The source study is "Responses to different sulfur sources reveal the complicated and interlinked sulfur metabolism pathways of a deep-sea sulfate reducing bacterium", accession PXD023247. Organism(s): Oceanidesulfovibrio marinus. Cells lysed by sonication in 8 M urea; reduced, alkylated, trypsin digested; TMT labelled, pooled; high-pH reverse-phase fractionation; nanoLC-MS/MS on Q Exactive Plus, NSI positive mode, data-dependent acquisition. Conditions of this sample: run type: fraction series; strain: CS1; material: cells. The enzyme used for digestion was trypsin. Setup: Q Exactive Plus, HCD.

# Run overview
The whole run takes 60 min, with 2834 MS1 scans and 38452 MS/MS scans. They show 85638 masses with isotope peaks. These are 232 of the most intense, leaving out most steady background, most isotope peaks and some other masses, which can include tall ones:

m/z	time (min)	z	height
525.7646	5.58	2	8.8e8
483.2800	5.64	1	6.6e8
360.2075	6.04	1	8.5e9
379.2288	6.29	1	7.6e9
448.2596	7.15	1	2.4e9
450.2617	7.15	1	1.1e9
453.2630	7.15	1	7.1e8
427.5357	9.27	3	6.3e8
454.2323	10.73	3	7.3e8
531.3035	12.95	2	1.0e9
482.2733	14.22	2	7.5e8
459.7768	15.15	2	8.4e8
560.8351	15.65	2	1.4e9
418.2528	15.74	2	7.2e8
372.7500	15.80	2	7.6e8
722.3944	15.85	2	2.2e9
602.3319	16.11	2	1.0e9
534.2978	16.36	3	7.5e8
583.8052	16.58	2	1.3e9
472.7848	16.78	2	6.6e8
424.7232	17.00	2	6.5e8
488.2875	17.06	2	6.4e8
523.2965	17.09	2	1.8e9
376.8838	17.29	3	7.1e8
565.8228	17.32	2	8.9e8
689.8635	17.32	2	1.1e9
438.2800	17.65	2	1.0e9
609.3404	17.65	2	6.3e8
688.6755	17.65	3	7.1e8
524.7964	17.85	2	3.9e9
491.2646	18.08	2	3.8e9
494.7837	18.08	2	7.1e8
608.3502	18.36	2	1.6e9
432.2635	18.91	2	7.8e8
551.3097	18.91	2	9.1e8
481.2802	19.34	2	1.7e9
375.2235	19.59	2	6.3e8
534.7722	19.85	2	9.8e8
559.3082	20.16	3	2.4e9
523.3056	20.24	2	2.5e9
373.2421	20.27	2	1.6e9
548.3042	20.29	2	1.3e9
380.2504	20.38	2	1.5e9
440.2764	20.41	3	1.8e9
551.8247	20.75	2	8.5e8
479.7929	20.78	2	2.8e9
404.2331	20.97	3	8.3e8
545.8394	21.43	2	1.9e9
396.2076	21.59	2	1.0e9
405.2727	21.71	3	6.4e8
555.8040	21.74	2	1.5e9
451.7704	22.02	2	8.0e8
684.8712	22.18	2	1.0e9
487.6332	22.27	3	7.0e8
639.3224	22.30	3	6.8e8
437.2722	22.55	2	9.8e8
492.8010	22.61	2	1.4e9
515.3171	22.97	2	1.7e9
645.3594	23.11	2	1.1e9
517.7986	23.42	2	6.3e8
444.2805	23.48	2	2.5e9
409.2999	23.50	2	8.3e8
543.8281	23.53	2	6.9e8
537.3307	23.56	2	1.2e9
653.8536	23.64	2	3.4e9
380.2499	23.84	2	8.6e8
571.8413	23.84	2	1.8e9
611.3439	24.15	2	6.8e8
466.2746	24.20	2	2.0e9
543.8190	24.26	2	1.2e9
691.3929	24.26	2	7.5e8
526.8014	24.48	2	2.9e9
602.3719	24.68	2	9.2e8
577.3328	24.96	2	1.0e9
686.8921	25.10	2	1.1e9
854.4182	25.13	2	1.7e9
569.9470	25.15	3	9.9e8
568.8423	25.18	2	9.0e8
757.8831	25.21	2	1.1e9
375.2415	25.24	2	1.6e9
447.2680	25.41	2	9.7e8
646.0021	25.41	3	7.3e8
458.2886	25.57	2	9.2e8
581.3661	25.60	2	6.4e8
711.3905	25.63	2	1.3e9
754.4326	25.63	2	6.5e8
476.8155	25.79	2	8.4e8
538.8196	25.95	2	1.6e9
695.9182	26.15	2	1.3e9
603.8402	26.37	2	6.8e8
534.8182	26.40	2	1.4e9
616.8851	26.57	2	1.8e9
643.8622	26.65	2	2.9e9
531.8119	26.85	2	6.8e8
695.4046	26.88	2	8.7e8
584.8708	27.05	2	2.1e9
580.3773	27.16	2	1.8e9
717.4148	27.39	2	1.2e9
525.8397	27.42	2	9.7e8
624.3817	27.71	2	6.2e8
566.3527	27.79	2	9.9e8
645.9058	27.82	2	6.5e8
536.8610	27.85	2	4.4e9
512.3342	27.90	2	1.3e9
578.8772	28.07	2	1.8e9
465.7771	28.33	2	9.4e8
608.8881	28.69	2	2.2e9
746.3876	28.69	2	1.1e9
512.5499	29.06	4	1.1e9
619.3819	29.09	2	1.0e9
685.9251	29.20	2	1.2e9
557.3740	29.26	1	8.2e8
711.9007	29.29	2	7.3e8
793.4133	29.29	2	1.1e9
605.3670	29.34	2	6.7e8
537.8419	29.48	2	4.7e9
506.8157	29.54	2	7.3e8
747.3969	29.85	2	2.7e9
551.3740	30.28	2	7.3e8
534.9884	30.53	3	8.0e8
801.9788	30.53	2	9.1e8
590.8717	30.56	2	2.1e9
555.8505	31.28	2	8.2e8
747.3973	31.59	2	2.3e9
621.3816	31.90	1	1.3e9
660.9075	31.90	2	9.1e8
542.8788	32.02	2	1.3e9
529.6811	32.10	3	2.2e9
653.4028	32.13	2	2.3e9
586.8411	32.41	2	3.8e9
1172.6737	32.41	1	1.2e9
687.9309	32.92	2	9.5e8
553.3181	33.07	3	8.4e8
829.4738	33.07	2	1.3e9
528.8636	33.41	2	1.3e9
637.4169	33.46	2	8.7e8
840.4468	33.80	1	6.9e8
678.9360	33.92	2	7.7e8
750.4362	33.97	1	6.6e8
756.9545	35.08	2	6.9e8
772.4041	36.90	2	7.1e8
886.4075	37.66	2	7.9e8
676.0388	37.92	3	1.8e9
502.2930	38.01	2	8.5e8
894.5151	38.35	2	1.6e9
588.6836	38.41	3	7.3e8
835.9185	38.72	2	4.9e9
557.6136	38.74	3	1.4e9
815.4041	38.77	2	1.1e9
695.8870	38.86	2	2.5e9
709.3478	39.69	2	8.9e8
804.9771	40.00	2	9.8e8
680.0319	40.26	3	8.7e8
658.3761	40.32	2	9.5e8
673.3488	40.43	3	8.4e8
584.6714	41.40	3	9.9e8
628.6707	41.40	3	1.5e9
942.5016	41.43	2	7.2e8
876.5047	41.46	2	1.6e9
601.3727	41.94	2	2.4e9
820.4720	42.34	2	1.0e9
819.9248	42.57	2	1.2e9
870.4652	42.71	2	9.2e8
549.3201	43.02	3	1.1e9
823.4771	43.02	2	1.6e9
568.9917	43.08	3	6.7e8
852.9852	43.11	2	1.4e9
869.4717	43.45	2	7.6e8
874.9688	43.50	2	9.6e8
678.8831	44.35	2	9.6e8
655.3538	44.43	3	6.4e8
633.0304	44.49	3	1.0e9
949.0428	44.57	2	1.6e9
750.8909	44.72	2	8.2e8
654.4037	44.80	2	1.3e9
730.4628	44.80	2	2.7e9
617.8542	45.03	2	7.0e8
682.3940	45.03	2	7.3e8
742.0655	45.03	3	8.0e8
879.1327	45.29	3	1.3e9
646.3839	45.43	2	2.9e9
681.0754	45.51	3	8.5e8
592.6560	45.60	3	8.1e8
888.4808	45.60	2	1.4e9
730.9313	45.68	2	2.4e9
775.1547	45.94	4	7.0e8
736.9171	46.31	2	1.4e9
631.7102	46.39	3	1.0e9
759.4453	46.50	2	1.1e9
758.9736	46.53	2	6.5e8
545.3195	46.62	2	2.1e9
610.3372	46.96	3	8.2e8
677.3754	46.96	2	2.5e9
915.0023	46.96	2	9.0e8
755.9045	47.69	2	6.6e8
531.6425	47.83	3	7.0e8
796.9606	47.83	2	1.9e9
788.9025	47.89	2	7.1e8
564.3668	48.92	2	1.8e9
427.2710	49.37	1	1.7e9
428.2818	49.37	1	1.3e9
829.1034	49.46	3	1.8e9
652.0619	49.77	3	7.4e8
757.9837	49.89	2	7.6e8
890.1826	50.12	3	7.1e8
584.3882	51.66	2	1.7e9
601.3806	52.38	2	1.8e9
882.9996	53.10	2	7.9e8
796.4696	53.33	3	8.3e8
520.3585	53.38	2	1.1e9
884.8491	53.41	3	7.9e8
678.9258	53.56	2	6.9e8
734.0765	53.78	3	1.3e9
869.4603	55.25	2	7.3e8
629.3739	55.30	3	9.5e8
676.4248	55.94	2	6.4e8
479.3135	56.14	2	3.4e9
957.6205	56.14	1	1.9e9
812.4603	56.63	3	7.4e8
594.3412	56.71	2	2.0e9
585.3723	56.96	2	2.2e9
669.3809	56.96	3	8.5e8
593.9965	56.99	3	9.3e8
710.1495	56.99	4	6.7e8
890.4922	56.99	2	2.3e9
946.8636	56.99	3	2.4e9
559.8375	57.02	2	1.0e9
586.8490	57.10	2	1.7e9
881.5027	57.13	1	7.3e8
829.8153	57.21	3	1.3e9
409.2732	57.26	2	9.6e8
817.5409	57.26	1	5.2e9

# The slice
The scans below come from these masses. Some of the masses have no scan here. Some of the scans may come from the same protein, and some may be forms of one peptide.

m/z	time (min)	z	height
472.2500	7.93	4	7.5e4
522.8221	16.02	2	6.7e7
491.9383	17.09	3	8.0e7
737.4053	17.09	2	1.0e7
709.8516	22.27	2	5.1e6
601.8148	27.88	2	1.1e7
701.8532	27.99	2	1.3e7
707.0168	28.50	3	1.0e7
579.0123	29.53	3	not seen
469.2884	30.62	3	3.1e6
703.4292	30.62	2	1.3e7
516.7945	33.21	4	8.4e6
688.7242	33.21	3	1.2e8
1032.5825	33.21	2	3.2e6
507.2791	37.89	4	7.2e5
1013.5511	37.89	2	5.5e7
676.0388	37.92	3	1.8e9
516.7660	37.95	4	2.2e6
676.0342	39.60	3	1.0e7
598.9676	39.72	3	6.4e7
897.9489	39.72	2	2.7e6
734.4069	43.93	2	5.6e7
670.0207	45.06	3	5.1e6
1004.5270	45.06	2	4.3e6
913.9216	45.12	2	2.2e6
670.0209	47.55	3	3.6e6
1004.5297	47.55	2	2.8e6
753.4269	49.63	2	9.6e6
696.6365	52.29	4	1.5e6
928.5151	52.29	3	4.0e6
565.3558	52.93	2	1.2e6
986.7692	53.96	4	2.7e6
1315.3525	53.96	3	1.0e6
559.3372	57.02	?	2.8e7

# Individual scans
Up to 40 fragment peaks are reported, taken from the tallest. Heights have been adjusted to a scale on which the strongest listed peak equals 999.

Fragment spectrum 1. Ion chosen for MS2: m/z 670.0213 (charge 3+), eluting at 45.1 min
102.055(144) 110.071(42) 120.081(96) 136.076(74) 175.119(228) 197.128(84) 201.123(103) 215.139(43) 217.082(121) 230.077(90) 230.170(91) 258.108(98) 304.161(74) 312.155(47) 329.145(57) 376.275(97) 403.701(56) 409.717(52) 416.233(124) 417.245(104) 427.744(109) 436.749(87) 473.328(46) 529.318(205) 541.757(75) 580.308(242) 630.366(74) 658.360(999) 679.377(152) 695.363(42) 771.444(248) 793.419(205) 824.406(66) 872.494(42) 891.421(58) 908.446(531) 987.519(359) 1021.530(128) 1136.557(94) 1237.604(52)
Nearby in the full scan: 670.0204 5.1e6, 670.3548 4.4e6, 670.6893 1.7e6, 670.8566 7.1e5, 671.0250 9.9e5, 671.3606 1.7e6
Sequence: [TMT6plex]-GELEITDLN[Deamidated]NVYLER (95%)
Peak assignments: 175.12 y1; 304.16 y2; 417.25 y3; 580.31 y4; 679.38 y5; 793.42 y6; 908.45 y7; 1021.53 y8; 1136.56 y9; 1237.60 y10; 416.23 b2; 529.32 b3; 658.36 b4; 771.44 b5; 872.49 b6; 987.52 b7; 891.42 y7-NH3; 630.37 a4; 197.13 internal IT-H2O; 215.14 internal IT; 217.08 internal TD; 230.08 internal N[Deamidated]N; 329.15 internal N[Deamidated]NV; 102.06 immonium E; 136.08 immonium Y; 230.17 whole tag

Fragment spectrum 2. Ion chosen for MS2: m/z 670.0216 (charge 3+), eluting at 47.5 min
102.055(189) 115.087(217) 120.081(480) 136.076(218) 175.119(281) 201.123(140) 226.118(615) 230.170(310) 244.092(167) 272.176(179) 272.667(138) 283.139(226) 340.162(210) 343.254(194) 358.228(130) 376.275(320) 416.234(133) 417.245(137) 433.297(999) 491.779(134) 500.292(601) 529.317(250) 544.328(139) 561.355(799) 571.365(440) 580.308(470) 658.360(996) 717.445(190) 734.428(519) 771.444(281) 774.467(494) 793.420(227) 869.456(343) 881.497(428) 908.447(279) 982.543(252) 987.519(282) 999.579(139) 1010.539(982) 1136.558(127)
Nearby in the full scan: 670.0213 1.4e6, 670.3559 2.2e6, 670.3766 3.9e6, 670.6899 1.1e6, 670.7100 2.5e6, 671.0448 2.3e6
The same precursor as scan 1, but 2 min later. The peaks in common include that scan's b5, b7, y1, y3, y4, y6, y7 and y9.
Sequence: [TMT6plex]-GELEITDLN[Deamidated]NVYLER (95%)
Peak assignments: 175.12 y1; 417.25 y3; 580.31 y4; 793.42 y6; 908.45 y7; 1136.56 y9; 416.23 b2; 529.32 b3; 658.36 b4; 771.44 b5; 987.52 b7; 102.06 immonium E; 136.08 immonium Y; 230.17 whole tag

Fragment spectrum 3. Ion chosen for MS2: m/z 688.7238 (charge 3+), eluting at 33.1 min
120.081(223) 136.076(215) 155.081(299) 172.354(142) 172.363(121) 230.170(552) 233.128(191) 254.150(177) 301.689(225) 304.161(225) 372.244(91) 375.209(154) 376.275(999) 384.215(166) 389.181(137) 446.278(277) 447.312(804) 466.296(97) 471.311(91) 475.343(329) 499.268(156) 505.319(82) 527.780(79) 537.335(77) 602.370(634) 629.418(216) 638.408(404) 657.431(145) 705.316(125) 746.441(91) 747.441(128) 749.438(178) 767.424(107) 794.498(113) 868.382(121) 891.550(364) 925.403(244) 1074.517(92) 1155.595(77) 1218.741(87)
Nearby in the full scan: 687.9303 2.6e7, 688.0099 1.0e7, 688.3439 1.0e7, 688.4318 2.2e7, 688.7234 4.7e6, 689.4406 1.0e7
Sequence: [TMT6plex]-HVAETFTGTPGVYVK[TMT6plex] (99%)
Peak assignments: 376.28 y1; 475.34 y2; 638.41 y3; 794.50 y5; 891.55 y6; 446.28 y6++; 466.30 b2; 537.34 b3; 767.42 b5; 384.22 b5++; 375.21 b5-H2O++; 499.27 b7-H2O++; 527.78 b8-H2O++; 1155.60 b9-H2O; 155.08 internal PG; 254.15 internal PGV; 120.08 immonium F; 136.08 immonium Y; 230.17 whole tag

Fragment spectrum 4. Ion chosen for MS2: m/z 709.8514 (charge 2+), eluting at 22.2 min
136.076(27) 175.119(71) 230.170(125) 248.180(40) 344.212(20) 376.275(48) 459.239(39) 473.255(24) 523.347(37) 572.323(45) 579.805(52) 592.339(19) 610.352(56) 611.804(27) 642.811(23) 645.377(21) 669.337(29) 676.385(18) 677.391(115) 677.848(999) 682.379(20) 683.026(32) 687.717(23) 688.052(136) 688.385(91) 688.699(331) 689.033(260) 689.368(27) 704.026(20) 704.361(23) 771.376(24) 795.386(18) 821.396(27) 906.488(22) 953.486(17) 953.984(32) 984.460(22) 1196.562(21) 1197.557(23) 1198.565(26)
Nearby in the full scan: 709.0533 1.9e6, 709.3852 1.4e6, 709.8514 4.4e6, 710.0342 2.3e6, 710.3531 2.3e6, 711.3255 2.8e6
Sequence: [TMT6plex]-NEYGQYLM[Oxidation]R (90%)
Peak assignments: 175.12 y1; 344.21 b1; 473.26 b2; 821.40 b5; 984.46 b6; 677.85 parent-CH4SO++; 136.08 immonium Y; 230.17 whole tag

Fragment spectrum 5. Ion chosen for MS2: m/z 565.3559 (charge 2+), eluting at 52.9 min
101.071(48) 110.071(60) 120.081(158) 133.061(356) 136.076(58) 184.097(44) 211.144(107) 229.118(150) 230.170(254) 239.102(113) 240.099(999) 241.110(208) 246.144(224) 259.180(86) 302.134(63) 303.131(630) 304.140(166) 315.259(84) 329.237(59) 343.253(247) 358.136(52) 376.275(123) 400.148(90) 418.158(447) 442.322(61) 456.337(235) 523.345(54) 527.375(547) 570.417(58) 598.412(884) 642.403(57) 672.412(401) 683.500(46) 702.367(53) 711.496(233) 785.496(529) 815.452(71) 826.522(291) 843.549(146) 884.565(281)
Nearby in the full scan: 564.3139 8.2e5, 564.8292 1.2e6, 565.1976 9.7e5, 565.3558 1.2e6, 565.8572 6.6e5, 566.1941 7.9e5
Sequence: [TMT6plex]-VITELVLN (99%)
Peak assignments: 133.06 y1; 246.14 y2; 329.24 b1; 442.32 b2; 672.41 b4; 785.50 b5; 884.57 b6; 229.12 y2-NH3; 230.17 whole tag

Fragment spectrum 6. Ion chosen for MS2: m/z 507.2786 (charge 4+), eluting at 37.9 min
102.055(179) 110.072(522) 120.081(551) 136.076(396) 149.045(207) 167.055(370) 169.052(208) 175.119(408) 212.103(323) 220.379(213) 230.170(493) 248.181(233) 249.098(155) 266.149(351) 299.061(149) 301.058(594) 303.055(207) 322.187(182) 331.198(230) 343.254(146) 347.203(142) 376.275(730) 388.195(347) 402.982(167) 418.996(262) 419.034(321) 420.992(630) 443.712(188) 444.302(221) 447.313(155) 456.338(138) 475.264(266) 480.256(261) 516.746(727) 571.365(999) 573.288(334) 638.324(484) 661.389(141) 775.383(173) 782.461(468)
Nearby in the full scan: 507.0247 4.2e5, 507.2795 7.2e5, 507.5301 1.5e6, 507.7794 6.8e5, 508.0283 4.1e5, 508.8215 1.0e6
Sequence: [TMT6plex]-ILDPNVLGAEHYQTAR (99%)
Peak assignments: 175.12 y1; 347.20 y3; 475.26 y4; 638.32 y5; 775.38 y6; 388.20 y6++; 516.75 y9++; 573.29 y10++; 343.25 b1; 456.34 b2; 571.37 b3; 782.46 b5; 443.71 y7-H2O++; 212.10 internal PN; 102.06 immonium E; 110.07 immonium H; 136.08 immonium Y; 230.17 whole tag

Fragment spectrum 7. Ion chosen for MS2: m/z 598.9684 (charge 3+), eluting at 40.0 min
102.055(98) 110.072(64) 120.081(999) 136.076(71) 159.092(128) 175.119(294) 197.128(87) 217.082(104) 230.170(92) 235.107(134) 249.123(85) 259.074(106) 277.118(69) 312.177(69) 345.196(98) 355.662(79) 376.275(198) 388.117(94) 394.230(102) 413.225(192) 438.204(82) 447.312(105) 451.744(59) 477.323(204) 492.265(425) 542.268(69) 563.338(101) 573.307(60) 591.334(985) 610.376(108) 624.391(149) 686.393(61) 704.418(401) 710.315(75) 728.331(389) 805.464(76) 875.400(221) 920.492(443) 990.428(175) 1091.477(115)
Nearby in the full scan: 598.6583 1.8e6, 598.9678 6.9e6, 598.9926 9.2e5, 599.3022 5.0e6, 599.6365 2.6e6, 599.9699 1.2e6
Sequence: [TMT6plex]-DFVLTDFEGETHR (99%)
Peak assignments: 175.12 y1; 312.18 y2; 413.23 y3; 542.27 y4; 728.33 y6; 875.40 y7; 438.20 y7++; 990.43 y8; 1091.48 y9; 345.20 b1; 492.27 b2; 591.33 b3; 704.42 b4; 805.46 b5; 920.49 b6; 710.32 y6-H2O; 355.66 y6-H2O++; 563.34 a3; 217.08 internal TD; 249.12 internal FE-CO; 277.12 internal FE; 102.06 immonium E; 110.07 immonium H; 120.08 immonium F; 230.17 whole tag

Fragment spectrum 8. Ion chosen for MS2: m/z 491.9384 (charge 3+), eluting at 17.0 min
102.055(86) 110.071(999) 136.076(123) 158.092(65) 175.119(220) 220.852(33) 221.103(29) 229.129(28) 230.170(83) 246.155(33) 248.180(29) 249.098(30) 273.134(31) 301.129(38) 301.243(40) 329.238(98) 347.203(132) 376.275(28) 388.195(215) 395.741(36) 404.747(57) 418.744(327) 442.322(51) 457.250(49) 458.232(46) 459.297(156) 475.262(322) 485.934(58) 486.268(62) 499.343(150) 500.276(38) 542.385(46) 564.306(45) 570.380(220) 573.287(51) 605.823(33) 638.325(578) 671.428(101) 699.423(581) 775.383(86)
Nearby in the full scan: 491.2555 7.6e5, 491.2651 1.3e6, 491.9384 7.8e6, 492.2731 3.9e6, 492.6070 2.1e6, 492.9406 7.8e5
Against scan 6, this peptide measures about 552.29 Da lighter. Recurring here: that scan's y1, y3, y4, y5, y6, y6++ and y10++.
Sequence: [TMT6plex]-VLGAEHYQTAR (99%)
Peak assignments: 175.12 y1; 246.16 y2; 347.20 y3; 475.26 y4; 638.33 y5; 775.38 y6; 388.20 y6++; 573.29 y10++; 329.24 b1; 442.32 b2; 499.34 b3; 570.38 b4; 699.42 b5; 418.74 b6++; 500.28 b7++; 564.31 b8++; 158.09 y1-NH3; 229.13 y2-NH3; 457.25 y4-H2O; 458.23 y4-NH3; 605.82 b9-H2O++; 301.24 a1; 542.39 a4; 671.43 a5; 485.93 parent-H2O+++; 273.13 internal HY-CO; 301.13 internal HY; 102.06 immonium E; 110.07 immonium H; 136.08 immonium Y; 230.17 whole tag; 486.27 parent-H2O+++ 13C

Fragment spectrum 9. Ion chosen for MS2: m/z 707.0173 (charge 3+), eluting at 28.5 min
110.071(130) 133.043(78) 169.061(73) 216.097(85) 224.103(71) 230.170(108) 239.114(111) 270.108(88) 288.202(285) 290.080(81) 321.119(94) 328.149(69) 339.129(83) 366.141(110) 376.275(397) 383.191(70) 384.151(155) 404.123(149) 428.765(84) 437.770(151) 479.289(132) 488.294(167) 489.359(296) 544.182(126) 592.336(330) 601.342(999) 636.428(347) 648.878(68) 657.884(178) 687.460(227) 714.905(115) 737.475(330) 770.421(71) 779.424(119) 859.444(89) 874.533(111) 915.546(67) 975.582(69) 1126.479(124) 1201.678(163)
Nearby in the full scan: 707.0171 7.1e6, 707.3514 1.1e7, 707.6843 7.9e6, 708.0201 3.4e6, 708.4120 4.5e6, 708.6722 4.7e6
Sequence: EGTNC[Carbamidomethyl]ENLPETHTFLK[TMT6plex] (99%)
Peak assignments: 376.28 y1; 489.36 y2; 636.43 y3; 737.48 y4; 874.53 y5; 437.77 y5++; 975.58 y6; 488.29 y6++; 1201.68 y8; 601.34 y8++; 657.88 y9++; 714.91 y10++; 779.42 y11++; 859.44 y12++; 428.77 y5-H2O++; 479.29 y6-H2O++; 592.34 y8-H2O++; 648.88 y9-H2O++; 770.42 y11-H2O++; 169.06 b2-H2O; 270.11 b3-H2O; 384.15 b4-H2O; 544.18 b5-H2O; 216.10 internal TN; 239.11 internal TH; 290.08 internal C[Carbamidomethyl]E; 328.15 internal PET; 404.12 internal NC[Carbamidomethyl]E; 110.07 immonium H; 133.04 immonium C(cam); 230.17 whole tag

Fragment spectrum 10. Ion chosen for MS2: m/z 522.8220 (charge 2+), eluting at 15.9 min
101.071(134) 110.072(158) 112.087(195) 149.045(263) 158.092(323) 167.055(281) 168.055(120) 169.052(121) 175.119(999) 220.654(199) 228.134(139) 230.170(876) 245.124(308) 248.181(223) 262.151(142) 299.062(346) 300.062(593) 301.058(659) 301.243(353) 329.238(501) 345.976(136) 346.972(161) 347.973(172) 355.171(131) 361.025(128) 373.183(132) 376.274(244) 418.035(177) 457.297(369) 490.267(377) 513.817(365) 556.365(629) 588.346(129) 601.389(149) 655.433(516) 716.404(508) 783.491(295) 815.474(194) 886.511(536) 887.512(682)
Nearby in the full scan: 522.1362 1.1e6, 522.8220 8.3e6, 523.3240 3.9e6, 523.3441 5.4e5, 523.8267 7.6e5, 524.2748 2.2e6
Sequence: [TMT6plex]-VQVVQSR (99%)
Peak assignments: 175.12 y1; 262.15 y2; 588.35 y5; 716.40 y6; 329.24 b1; 457.30 b2; 556.37 b3; 655.43 b4; 783.49 b5; 158.09 y1-NH3; 245.12 y2-NH3; 373.18 y3-NH3; 301.24 a1; 513.82 parent-H2O++; 228.13 internal QV; 101.07 immonium Q; 112.09 immonium R-NH3; 230.17 whole tag

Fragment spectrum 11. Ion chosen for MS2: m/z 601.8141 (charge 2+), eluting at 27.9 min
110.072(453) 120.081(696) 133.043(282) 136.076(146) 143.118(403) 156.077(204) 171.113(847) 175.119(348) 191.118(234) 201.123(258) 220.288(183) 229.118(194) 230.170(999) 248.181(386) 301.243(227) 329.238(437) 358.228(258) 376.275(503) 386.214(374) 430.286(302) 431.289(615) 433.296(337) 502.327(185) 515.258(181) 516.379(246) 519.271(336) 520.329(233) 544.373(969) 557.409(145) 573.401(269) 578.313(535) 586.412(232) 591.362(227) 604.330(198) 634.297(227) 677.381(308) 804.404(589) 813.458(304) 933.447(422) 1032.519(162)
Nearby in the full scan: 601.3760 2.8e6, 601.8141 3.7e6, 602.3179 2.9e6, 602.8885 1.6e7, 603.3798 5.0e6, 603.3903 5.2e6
Sequence: VAVEGLDAC[Carbamidomethyl]LR (99%)
Peak assignments: 175.12 y1; 519.27 y4; 634.30 y5; 804.40 y7; 933.45 y8; 1032.52 y9; 171.11 b2; 143.12 a2; 133.04 immonium C(cam)

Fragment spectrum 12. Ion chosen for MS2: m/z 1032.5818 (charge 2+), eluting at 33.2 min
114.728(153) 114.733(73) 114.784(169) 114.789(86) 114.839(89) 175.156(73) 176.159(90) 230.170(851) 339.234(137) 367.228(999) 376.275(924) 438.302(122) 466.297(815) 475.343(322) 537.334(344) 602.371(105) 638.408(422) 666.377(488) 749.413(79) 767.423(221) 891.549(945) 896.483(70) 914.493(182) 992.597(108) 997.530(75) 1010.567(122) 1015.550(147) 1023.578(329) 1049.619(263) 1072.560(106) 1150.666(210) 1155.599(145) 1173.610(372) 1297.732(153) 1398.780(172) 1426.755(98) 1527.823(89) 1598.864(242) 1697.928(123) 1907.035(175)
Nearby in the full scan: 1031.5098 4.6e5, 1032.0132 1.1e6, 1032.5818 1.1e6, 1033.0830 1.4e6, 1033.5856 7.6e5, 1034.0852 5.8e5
Same neutral mass as scan 3, in a different charge state and at about the same time. Shared peaks include that scan's b2, b3, b5, y1, y2, y3 and y6.
Sequence: [TMT6plex]-HVAETFTGTPGVYVK[TMT6plex] (99%)
Peak assignments: 376.28 y1; 475.34 y2; 638.41 y3; 891.55 y6; 992.60 y7; 1049.62 y8; 1150.67 y9; 1297.73 y10; 1398.78 y11; 1527.82 y12; 1598.86 y13; 1697.93 y14; 367.23 b1; 466.30 b2; 537.33 b3; 666.38 b4; 767.42 b5; 914.49 b6; 1072.56 b8; 1173.61 b9; 1426.76 b12; 749.41 b5-H2O; 896.48 b6-H2O; 997.53 b7-H2O; 1155.60 b9-H2O; 339.23 a1; 438.30 a2; 1023.58 parent-H2O++; 230.17 whole tag

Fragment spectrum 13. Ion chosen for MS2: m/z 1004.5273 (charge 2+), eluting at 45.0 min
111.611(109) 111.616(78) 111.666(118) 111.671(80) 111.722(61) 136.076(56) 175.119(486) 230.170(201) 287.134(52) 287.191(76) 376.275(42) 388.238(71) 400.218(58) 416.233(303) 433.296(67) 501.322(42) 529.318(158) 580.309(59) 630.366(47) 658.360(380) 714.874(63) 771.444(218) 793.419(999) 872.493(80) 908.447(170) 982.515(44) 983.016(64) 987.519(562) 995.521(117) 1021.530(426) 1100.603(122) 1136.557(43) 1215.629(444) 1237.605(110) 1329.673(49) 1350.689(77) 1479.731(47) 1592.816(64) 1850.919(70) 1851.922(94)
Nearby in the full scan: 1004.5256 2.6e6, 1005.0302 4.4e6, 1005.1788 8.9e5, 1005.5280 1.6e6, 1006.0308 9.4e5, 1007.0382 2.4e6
Same neutral mass as scan 1, in a different charge state and at about the same time. Recurring here: that scan's b7, y1, y4, y6, y7, y8, y9 and y10.
Sequence: [TMT6plex]-GELEITDLN[Deamidated]NVYLER (99%)
Peak assignments: 175.12 y1; 580.31 y4; 793.42 y6; 908.45 y7; 1021.53 y8; 1136.56 y9; 1237.61 y10; 1350.69 y11; 1479.73 y12; 1592.82 y13; 287.19 b1; 416.23 b2; 529.32 b3; 658.36 b4; 771.44 b5; 872.49 b6; 987.52 b7; 1100.60 b8; 1215.63 b9; 1329.67 b10; 287.13 y2-NH3; 400.22 y3-NH3; 388.24 a2; 501.32 a3; 630.37 a4; 995.52 parent-H2O++; 136.08 immonium Y; 230.17 whole tag

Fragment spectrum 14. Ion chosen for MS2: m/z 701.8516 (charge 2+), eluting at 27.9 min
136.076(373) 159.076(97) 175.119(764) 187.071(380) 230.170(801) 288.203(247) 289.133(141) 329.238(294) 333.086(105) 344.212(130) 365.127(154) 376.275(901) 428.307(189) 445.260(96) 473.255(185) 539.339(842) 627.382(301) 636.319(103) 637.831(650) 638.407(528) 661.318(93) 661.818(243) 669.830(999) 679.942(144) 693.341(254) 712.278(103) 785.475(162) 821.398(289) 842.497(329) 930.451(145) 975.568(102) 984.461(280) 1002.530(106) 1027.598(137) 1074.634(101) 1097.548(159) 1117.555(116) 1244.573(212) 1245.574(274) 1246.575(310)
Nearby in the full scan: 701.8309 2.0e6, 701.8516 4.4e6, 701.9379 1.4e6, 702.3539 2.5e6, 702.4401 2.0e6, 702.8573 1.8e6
Relative to scan 4, the neutral mass is about 16.00 Da lighter. Shared peaks include that scan's b1, b2, b5, b6 and y1.
Sequence: [TMT6plex]-NEYGQYLMR (99%)
Peak assignments: 175.12 y1; 930.45 y7; 344.21 b1; 473.26 b2; 636.32 b3; 693.34 b4; 821.40 b5; 984.46 b6; 1097.55 b7; 289.13 y2-NH3; 445.26 a2; 136.08 immonium Y; 230.17 whole tag

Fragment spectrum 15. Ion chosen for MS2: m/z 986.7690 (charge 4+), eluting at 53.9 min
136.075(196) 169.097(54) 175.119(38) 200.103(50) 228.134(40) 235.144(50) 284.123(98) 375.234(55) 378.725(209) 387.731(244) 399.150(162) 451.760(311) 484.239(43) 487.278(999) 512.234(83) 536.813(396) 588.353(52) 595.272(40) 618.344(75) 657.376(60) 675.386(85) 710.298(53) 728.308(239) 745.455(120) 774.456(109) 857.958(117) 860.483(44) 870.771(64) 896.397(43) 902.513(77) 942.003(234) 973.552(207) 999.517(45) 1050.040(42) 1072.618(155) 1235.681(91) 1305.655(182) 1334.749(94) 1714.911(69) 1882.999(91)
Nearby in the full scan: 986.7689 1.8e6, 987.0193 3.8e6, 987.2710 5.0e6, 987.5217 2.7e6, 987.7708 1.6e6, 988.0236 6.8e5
Sequence: [TMT6plex]-GSITSVQAVYVPADDLTDPAPATTFSHLDGTLVLSR (85%); none of these (15%)
Peak assignments: 175.12 y1; 375.23 y3; 745.46 y7; 860.48 y8; 1714.91 y16; 857.96 y16++; 1883.00 y18; 942.00 y18++; 999.52 y19++; 1050.04 y20++; 1305.66 y25++; 870.77 y25+++; 588.35 b4; 675.39 b5; 774.46 b6; 902.51 b7; 973.55 b8; 1072.62 b9; 1235.68 b10; 1334.75 b11; 657.38 b5-H2O; 169.10 internal PA; 200.10 internal QA; 228.13 internal VQ; 284.12 internal PAD; 399.15 internal PADD; 512.23 internal PADDL; 136.08 immonium Y

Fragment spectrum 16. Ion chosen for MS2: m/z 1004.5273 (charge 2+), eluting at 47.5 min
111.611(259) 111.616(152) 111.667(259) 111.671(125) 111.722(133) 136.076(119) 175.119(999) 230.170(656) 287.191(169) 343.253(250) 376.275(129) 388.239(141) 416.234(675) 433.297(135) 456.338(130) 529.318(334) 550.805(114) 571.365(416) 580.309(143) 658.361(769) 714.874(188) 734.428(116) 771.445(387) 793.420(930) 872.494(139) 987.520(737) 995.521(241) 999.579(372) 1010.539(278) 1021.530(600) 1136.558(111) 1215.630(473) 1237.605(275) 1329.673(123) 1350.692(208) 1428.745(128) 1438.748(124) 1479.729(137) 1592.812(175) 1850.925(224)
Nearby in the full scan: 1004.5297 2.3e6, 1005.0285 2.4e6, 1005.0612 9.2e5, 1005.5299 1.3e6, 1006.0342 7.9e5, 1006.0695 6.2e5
The same precursor as scan 13, but 2 min later. Shared peaks include scan 13's y4, y6, y8, y9, y10, y11, y12 and y13.
Sequence: [TMT6plex]-GELEITDLN[Deamidated]NVYLER (99%)
Peak assignments: 175.12 y1; 580.31 y4; 793.42 y6; 1021.53 y8; 1136.56 y9; 1237.61 y10; 1350.69 y11; 1479.73 y12; 1592.81 y13; 287.19 b1; 416.23 b2; 529.32 b3; 658.36 b4; 771.45 b5; 872.49 b6; 987.52 b7; 1215.63 b9; 1329.67 b10; 1428.75 b11; 388.24 a2; 995.52 parent-H2O++; 136.08 immonium Y; 230.17 whole tag

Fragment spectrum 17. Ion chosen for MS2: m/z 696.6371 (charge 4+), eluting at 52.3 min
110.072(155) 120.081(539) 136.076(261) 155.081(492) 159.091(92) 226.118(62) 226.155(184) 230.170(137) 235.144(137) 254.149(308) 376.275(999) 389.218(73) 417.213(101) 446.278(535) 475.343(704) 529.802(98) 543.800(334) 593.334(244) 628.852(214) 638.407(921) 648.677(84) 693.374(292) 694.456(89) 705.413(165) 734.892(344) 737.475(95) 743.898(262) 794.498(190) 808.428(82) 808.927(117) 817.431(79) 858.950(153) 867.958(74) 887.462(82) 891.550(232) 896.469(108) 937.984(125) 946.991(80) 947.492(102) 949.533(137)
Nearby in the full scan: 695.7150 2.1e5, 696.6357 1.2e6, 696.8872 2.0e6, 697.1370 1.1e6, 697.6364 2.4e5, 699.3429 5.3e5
Compared with scan 3, the neutral mass is about 719.37 Da heavier. Shared peaks include that scan's y1, y2, y3, y5, y6 and y6++. Moved by the same mass, divided by the ion's charge: scan 3's b5++ to 743.90 (b11++ here).
Sequence: [TMT6plex]-FLSQPFHVAETFTGTPGVYVK[TMT6plex] (99%)
Peak assignments: 376.28 y1; 475.34 y2; 638.41 y3; 737.48 y4; 794.50 y5; 891.55 y6; 446.28 y6++; 705.41 b4; 949.53 b6; 543.80 b7++; 593.33 b8++; 628.85 b9++; 693.37 b10++; 743.90 b11++; 817.43 b12++; 867.96 b13++; 896.47 b14++; 946.99 b15++; 734.89 b11-H2O++; 808.43 b12-H2O++; 858.95 b13-H2O++; 887.46 b14-H2O++; 937.98 b15-H2O++; 155.08 internal PG; 226.12 internal QP; 254.15 internal PGV; 417.21 internal PGVY; 110.07 immonium H; 120.08 immonium F; 136.08 immonium Y; 230.17 whole tag; 808.93 b12-H2O++ 13C; 947.49 b15++ 13C

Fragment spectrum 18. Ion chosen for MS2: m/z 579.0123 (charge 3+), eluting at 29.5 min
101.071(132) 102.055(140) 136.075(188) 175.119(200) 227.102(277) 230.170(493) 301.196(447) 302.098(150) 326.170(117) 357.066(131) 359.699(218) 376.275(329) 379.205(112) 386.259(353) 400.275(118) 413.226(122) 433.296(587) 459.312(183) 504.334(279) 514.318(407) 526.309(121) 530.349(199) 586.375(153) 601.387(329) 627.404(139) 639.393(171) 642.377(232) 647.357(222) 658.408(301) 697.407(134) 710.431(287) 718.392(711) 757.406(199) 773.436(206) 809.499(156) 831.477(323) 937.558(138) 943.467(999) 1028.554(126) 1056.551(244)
Sequence: no confident match

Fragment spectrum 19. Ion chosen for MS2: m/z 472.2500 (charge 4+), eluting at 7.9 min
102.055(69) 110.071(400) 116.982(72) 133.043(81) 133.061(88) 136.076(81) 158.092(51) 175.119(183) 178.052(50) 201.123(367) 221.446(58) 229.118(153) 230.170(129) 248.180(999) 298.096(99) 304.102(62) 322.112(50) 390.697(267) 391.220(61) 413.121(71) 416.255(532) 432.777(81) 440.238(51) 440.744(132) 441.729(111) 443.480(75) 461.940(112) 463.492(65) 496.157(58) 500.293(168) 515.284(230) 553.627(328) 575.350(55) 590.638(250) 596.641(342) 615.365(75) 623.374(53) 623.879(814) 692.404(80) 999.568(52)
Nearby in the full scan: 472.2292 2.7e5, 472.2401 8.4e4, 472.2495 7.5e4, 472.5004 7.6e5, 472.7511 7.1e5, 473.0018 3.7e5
Sequence: unknown

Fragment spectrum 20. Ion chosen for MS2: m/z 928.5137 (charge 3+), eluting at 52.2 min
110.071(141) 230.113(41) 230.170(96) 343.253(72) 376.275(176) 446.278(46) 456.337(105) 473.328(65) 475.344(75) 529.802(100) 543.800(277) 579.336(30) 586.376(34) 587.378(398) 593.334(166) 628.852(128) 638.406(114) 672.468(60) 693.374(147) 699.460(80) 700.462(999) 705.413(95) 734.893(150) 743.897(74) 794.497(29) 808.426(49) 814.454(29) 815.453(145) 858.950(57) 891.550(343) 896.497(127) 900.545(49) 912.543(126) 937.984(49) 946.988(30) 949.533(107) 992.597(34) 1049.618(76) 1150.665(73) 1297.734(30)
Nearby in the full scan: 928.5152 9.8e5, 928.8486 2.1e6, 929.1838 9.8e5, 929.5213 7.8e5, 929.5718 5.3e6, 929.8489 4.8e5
The same neutral mass as scan 17, in a different charge state and at about the same time. Recurring here: that scan's b11++, b15++, y1, y2, y3, y5, y6 and y6++.
Sequence: [TMT6plex]-FLSQPFHVAETFTGTPGVYVK[TMT6plex] (98%)
Peak assignments: 376.28 y1; 475.34 y2; 638.41 y3; 794.50 y5; 891.55 y6; 446.28 y6++; 992.60 y7; 1049.62 y8; 1150.67 y9; 1297.73 y10; 705.41 b4; 949.53 b6; 543.80 b7++; 593.33 b8++; 628.85 b9++; 693.37 b10++; 743.90 b11++; 946.99 b15++; 734.89 b11-H2O++; 808.43 b12-H2O++; 858.95 b13-H2O++; 937.98 b15-H2O++; 110.07 immonium H; 230.17 whole tag

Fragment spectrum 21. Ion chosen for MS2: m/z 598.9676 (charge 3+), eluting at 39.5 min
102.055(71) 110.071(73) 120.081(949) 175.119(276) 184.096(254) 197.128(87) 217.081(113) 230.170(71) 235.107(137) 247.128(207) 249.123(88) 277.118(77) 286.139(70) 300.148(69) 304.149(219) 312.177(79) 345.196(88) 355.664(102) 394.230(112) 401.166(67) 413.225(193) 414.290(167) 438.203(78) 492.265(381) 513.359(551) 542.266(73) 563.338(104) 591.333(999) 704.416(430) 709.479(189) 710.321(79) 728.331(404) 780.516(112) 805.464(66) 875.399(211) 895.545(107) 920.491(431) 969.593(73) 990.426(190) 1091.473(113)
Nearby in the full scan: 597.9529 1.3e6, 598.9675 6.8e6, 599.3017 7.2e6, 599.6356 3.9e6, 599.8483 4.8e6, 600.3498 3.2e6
Same precursor as scan 7. Recurring here: scan 7's y2, y3, y4, y6, y7, y7++, y8 and y9.
Sequence: [TMT6plex]-DFVLTDFEGETHR (99%)
Peak assignments: 175.12 y1; 312.18 y2; 413.23 y3; 542.27 y4; 300.15 y5++; 728.33 y6; 875.40 y7; 438.20 y7++; 990.43 y8; 1091.47 y9; 345.20 b1; 492.27 b2; 591.33 b3; 704.42 b4; 805.46 b5; 920.49 b6; 710.32 y6-H2O; 355.66 y6-H2O++; 563.34 a3; 217.08 internal TD; 249.12 internal FE-CO; 277.12 internal FE; 102.06 immonium E; 110.07 immonium H; 120.08 immonium F; 230.17 whole tag

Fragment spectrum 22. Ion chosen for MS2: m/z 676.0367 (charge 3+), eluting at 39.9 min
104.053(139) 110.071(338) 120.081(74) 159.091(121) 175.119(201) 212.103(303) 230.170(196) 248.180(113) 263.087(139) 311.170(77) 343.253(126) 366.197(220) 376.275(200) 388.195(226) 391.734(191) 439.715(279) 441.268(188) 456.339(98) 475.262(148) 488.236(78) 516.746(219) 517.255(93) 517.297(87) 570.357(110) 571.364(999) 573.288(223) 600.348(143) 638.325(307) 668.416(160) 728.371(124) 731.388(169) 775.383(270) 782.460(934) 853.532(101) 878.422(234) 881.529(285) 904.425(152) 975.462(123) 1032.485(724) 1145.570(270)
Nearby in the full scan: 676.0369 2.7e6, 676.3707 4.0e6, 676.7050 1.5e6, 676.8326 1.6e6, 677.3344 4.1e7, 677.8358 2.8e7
Same neutral mass as scan 6, at another charge, but 2 min later. The peaks in common include scan 6's b5, y1, y4, y5, y6, y6++, y9++ and y10++.
Sequence: [TMT6plex]-ILDPNVLGAEHYQTAR (99%)
Peak assignments: 175.12 y1; 475.26 y4; 638.33 y5; 775.38 y6; 388.20 y6++; 904.43 y7; 975.46 y8; 488.24 y8++; 1032.49 y9; 516.75 y9++; 1145.57 y10; 573.29 y10++; 728.37 y13++; 343.25 b1; 456.34 b2; 571.36 b3; 668.42 b4; 782.46 b5; 881.53 b6; 853.53 a6; 212.10 internal PN; 311.17 internal PNV; 110.07 immonium H; 230.17 whole tag

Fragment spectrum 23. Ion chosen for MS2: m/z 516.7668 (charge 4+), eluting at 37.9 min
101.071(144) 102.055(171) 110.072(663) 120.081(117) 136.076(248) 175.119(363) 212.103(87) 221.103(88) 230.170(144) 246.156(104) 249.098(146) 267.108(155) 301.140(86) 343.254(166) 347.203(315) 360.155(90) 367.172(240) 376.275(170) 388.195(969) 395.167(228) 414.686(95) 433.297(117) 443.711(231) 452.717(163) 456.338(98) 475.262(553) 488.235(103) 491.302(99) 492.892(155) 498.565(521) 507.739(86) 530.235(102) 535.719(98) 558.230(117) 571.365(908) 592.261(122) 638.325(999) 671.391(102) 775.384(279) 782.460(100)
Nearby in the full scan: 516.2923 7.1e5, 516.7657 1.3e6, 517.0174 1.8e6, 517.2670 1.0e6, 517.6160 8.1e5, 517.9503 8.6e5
Sequence: not identified

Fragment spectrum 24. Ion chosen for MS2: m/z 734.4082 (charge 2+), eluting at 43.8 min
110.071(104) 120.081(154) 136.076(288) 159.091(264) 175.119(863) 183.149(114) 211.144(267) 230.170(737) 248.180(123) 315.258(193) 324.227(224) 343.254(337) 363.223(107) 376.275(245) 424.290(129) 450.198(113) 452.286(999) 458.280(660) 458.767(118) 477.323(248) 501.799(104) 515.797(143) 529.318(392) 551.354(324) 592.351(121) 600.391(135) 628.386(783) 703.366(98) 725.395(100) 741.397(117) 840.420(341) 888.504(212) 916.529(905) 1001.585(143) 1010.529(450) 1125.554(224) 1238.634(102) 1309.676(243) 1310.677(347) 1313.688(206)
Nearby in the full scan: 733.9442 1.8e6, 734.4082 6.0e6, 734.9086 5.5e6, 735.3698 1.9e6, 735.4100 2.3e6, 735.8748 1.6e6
Sequence: [TMT6plex]-LDAVPYLYER (99%)
Peak assignments: 175.12 y1; 840.42 y6; 1010.53 y8; 1125.55 y9; 343.25 b1; 458.28 b2; 529.32 b3; 628.39 b4; 888.50 b6; 1001.59 b7; 450.20 y3-NH3; 315.26 a1; 600.39 a4; 725.40 parent-H2O++; 136.08 immonium Y; 230.17 whole tag

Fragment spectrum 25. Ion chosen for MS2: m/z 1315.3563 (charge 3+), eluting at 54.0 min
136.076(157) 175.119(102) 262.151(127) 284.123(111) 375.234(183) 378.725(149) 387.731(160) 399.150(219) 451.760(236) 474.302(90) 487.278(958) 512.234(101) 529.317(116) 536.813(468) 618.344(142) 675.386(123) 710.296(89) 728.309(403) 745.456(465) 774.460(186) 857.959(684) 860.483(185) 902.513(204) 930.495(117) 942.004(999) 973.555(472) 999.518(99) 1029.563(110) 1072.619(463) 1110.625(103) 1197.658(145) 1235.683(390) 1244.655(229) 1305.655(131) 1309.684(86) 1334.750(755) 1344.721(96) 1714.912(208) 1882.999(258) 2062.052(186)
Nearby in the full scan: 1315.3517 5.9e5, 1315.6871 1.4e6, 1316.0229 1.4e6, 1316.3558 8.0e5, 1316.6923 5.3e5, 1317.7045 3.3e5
Same neutral mass as scan 15, at another charge and at about the same time. The peaks in common include scan 15's y7, y8, y16, y16++, y18, y18++, y19++ and y25++.
Sequence: [TMT6plex]-GSITSVQAVYVPADDLTDPAPATTFSHLDGTLVLSR (90%); [TMT6plex]-GSITSVQAVYVPADDLTDPAPATTFSLHDGTLVLSR (5%)
Peak assignments (best match): 175.12 y1; 262.15 y2; 375.23 y3; 474.30 y4; 745.46 y7; 860.48 y8; 1110.63 y10; 1197.66 y11; 1344.72 y12; 1714.91 y16; 857.96 y16++; 1883.00 y18; 942.00 y18++; 999.52 y19++; 1305.66 y25++; 675.39 b5; 774.46 b6; 902.51 b7; 973.56 b8; 1072.62 b9; 1235.68 b10; 1334.75 b11; 2062.05 b18; 1309.68 parent-NH3+++; 284.12 internal PAD; 399.15 internal PADD; 512.23 internal PADDL; 136.08 immonium Y

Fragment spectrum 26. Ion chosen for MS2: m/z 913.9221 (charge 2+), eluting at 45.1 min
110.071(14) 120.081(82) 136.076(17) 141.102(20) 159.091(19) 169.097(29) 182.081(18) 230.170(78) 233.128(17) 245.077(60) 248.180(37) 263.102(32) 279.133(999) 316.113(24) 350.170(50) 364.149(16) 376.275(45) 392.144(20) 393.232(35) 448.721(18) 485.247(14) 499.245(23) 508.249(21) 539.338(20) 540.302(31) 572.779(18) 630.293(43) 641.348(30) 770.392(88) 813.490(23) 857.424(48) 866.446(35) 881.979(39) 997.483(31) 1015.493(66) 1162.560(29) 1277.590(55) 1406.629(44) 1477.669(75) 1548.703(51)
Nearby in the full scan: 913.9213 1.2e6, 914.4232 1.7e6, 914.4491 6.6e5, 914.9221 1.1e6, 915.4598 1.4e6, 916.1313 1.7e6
Sequence: [TMT6plex]-YFTESGTFDEAAPY (99%)
Peak assignments: 182.08 y1; 279.13 y2; 350.17 y3; 393.23 b1; 540.30 b2; 641.35 b3; 770.39 b4; 857.42 b5; 1015.49 b7; 1162.56 b8; 1277.59 b9; 1406.63 b10; 1477.67 b11; 1548.70 b12; 997.48 b7-H2O; 141.10 internal AP-CO; 169.10 internal AP; 245.08 internal DE; 263.10 internal FD; 316.11 internal DEA; 364.15 internal TFD; 392.14 internal FDE; 120.08 immonium F; 136.08 immonium Y; 230.17 whole tag

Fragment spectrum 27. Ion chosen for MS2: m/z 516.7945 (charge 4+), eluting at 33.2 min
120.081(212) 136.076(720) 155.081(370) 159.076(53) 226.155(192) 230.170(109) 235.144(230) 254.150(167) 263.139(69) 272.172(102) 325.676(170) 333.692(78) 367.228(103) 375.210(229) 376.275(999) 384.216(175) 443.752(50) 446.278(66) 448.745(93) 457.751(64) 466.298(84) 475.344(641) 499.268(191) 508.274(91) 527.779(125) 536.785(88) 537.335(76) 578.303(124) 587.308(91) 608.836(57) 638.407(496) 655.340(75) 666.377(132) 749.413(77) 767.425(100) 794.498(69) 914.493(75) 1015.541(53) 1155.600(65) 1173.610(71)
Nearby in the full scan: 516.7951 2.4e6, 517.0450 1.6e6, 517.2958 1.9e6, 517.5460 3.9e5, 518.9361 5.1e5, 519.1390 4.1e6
Same neutral mass as scan 12, at another charge and at about the same time. Recurring here: that scan's b3, b4, b5, b6, b9, y1, y2 and y3.
Sequence: [TMT6plex]-HVAETFTGTPGVYVK[TMT6plex] (99%)
Peak assignments: 376.28 y1; 475.34 y2; 638.41 y3; 794.50 y5; 446.28 y6++; 367.23 b1; 466.30 b2; 537.34 b3; 666.38 b4; 333.69 b4++; 767.43 b5; 384.22 b5++; 914.49 b6; 457.75 b6++; 1015.54 b7; 508.27 b7++; 536.79 b8++; 1173.61 b9; 587.31 b9++; 749.41 b5-H2O; 375.21 b5-H2O++; 448.75 b6-H2O++; 499.27 b7-H2O++; 527.78 b8-H2O++; 1155.60 b9-H2O; 578.30 b9-H2O++; 655.34 b11-H2O++; 155.08 internal PG; 159.08 internal TG; 235.14 internal VY-CO; 254.15 internal PGV; 263.14 internal VY; 120.08 immonium F; 136.08 immonium Y; 230.17 whole tag

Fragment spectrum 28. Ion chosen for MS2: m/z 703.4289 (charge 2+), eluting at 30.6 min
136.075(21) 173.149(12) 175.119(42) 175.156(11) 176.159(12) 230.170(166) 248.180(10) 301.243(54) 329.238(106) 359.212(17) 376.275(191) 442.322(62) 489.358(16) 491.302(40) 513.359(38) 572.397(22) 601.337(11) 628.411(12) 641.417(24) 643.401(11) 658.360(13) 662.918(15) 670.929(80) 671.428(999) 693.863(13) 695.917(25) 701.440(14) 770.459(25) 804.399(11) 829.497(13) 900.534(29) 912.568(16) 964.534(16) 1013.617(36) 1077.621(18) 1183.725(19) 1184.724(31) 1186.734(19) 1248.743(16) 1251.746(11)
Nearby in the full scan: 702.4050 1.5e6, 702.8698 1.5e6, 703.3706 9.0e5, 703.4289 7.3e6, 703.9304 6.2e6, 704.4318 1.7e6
Sequence: [TMT6plex]-VLAQEM[Oxidation]IK[TMT6plex] (99%)
Peak assignments: 376.28 y1; 489.36 y2; 964.53 y6; 1077.62 y7; 329.24 b1; 442.32 b2; 513.36 b3; 641.42 b4; 770.46 b5; 572.40 y3-CH4SO; 701.44 y4-CH4SO; 829.50 y5-CH4SO; 900.53 y6-CH4SO; 1013.62 y7-CH4SO; 301.24 a1; 671.43 parent-CH4SO++; 230.17 whole tag

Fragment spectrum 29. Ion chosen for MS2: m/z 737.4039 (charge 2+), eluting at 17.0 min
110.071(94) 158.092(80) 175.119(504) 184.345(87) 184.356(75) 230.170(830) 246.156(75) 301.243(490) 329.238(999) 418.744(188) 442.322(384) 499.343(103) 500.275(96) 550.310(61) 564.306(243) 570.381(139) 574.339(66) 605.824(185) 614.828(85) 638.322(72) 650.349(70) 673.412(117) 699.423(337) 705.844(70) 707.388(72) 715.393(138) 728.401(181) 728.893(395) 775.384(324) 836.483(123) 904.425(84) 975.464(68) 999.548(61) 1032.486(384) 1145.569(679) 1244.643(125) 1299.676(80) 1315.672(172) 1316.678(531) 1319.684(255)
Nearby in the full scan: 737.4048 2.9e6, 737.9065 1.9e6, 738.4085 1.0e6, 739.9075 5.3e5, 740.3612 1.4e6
The same neutral mass as scan 8, in a different charge state and at about the same time. Recurring here: that scan's b5, b6++, b7++, b8++, y1, y2, y5 and y6.
Sequence: [TMT6plex]-VLGAEHYQTAR (99%)
Peak assignments: 175.12 y1; 246.16 y2; 638.32 y5; 775.38 y6; 904.43 y7; 975.46 y8; 1032.49 y9; 1145.57 y10; 329.24 b1; 442.32 b2; 499.34 b3; 570.38 b4; 699.42 b5; 836.48 b6; 418.74 b6++; 999.55 b7; 500.28 b7++; 564.31 b8++; 614.83 b9++; 1299.68 b10; 650.35 b10++; 158.09 y1-NH3; 605.82 b9-H2O++; 301.24 a1; 728.40 parent-H2O++; 728.89 parent-NH3++; 110.07 immonium H; 230.17 whole tag

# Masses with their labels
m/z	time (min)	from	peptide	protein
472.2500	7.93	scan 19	no label	-
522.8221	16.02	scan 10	[TMT6plex]-VQVVQSR	rfbA
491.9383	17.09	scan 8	[TMT6plex]-VLGAEHYQTAR	atpD
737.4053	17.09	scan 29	[TMT6plex]-VLGAEHYQTAR	atpD
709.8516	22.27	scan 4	[TMT6plex]-NEYGQYLM[Oxidation]R	rfbA
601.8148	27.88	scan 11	VAVEGLDAC[Carbamidomethyl]LR	rfbA
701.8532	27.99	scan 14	[TMT6plex]-NEYGQYLMR	rfbA
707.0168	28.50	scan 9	EGTNC[Carbamidomethyl]ENLPETHTFLK[TMT6plex]	treS
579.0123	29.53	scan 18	no label	-
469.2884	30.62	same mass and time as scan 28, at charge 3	[TMT6plex]-VLAQEM[Oxidation]IK[TMT6plex]	rfbA
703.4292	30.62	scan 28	[TMT6plex]-VLAQEM[Oxidation]IK[TMT6plex]	rfbA
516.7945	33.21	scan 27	[TMT6plex]-HVAETFTGTPGVYVK[TMT6plex]	atpD
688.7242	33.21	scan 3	[TMT6plex]-HVAETFTGTPGVYVK[TMT6plex]	atpD
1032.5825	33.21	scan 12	[TMT6plex]-HVAETFTGTPGVYVK[TMT6plex]	atpD
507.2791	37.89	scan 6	[TMT6plex]-ILDPNVLGAEHYQTAR	atpD
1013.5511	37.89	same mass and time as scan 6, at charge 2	[TMT6plex]-ILDPNVLGAEHYQTAR	atpD
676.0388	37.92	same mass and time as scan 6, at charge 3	[TMT6plex]-ILDPNVLGAEHYQTAR	atpD
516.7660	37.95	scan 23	no label	-
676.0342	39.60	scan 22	[TMT6plex]-ILDPNVLGAEHYQTAR	atpD
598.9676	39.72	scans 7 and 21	[TMT6plex]-DFVLTDFEGETHR	treS
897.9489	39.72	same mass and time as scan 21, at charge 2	[TMT6plex]-DFVLTDFEGETHR	treS
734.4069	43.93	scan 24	[TMT6plex]-LDAVPYLYER	treS
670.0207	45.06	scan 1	[TMT6plex]-GELEITDLN[Deamidated]NVYLER	rfbA
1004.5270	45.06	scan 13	[TMT6plex]-GELEITDLN[Deamidated]NVYLER	rfbA
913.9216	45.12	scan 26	[TMT6plex]-YFTESGTFDEAAPY	treS
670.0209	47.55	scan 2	[TMT6plex]-GELEITDLN[Deamidated]NVYLER	rfbA
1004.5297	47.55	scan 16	[TMT6plex]-GELEITDLN[Deamidated]NVYLER	rfbA
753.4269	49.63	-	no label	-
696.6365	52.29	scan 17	[TMT6plex]-FLSQPFHVAETFTGTPGVYVK[TMT6plex]	atpD
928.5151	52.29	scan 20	[TMT6plex]-FLSQPFHVAETFTGTPGVYVK[TMT6plex]	atpD
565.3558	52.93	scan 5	[TMT6plex]-VITELVLN	treS
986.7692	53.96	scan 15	[TMT6plex]-GSITSVQAVYVPADDLTDPAPATTFSHLDGTLVLSR	atpD
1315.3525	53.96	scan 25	[TMT6plex]-GSITSVQAVYVPADDLTDPAPATTFSHLDGTLVLSR	atpD
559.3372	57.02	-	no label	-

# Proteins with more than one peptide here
- Scans 1, 2, 4, 10, 11, 13, 14, 16 and 28: 5 peptides of Glucose-1-phosphate thymidylyltransferase (rfbA, A0A6P1ZM82). These scans cover residues 193-207, 237-243 and 268-295 of its 295 residues.
- Scans 3, 6, 8, 12, 15, 17, 20, 22, 25, 27 and 29: 5 peptides of ATP synthase subunit beta (atpD, A0A6P1ZNR4). These scans cover residues 296-331, 351-366 and 407-427 of its 471 residues.
- Scans 5, 7, 9, 21, 24 and 26: 5 peptides of maltose alpha-D-glucosyltransferase (treS, A0A6P1ZK20). These scans cover residues 104-111, 209-234, 764-777 and 969-981 of its 1110 residues.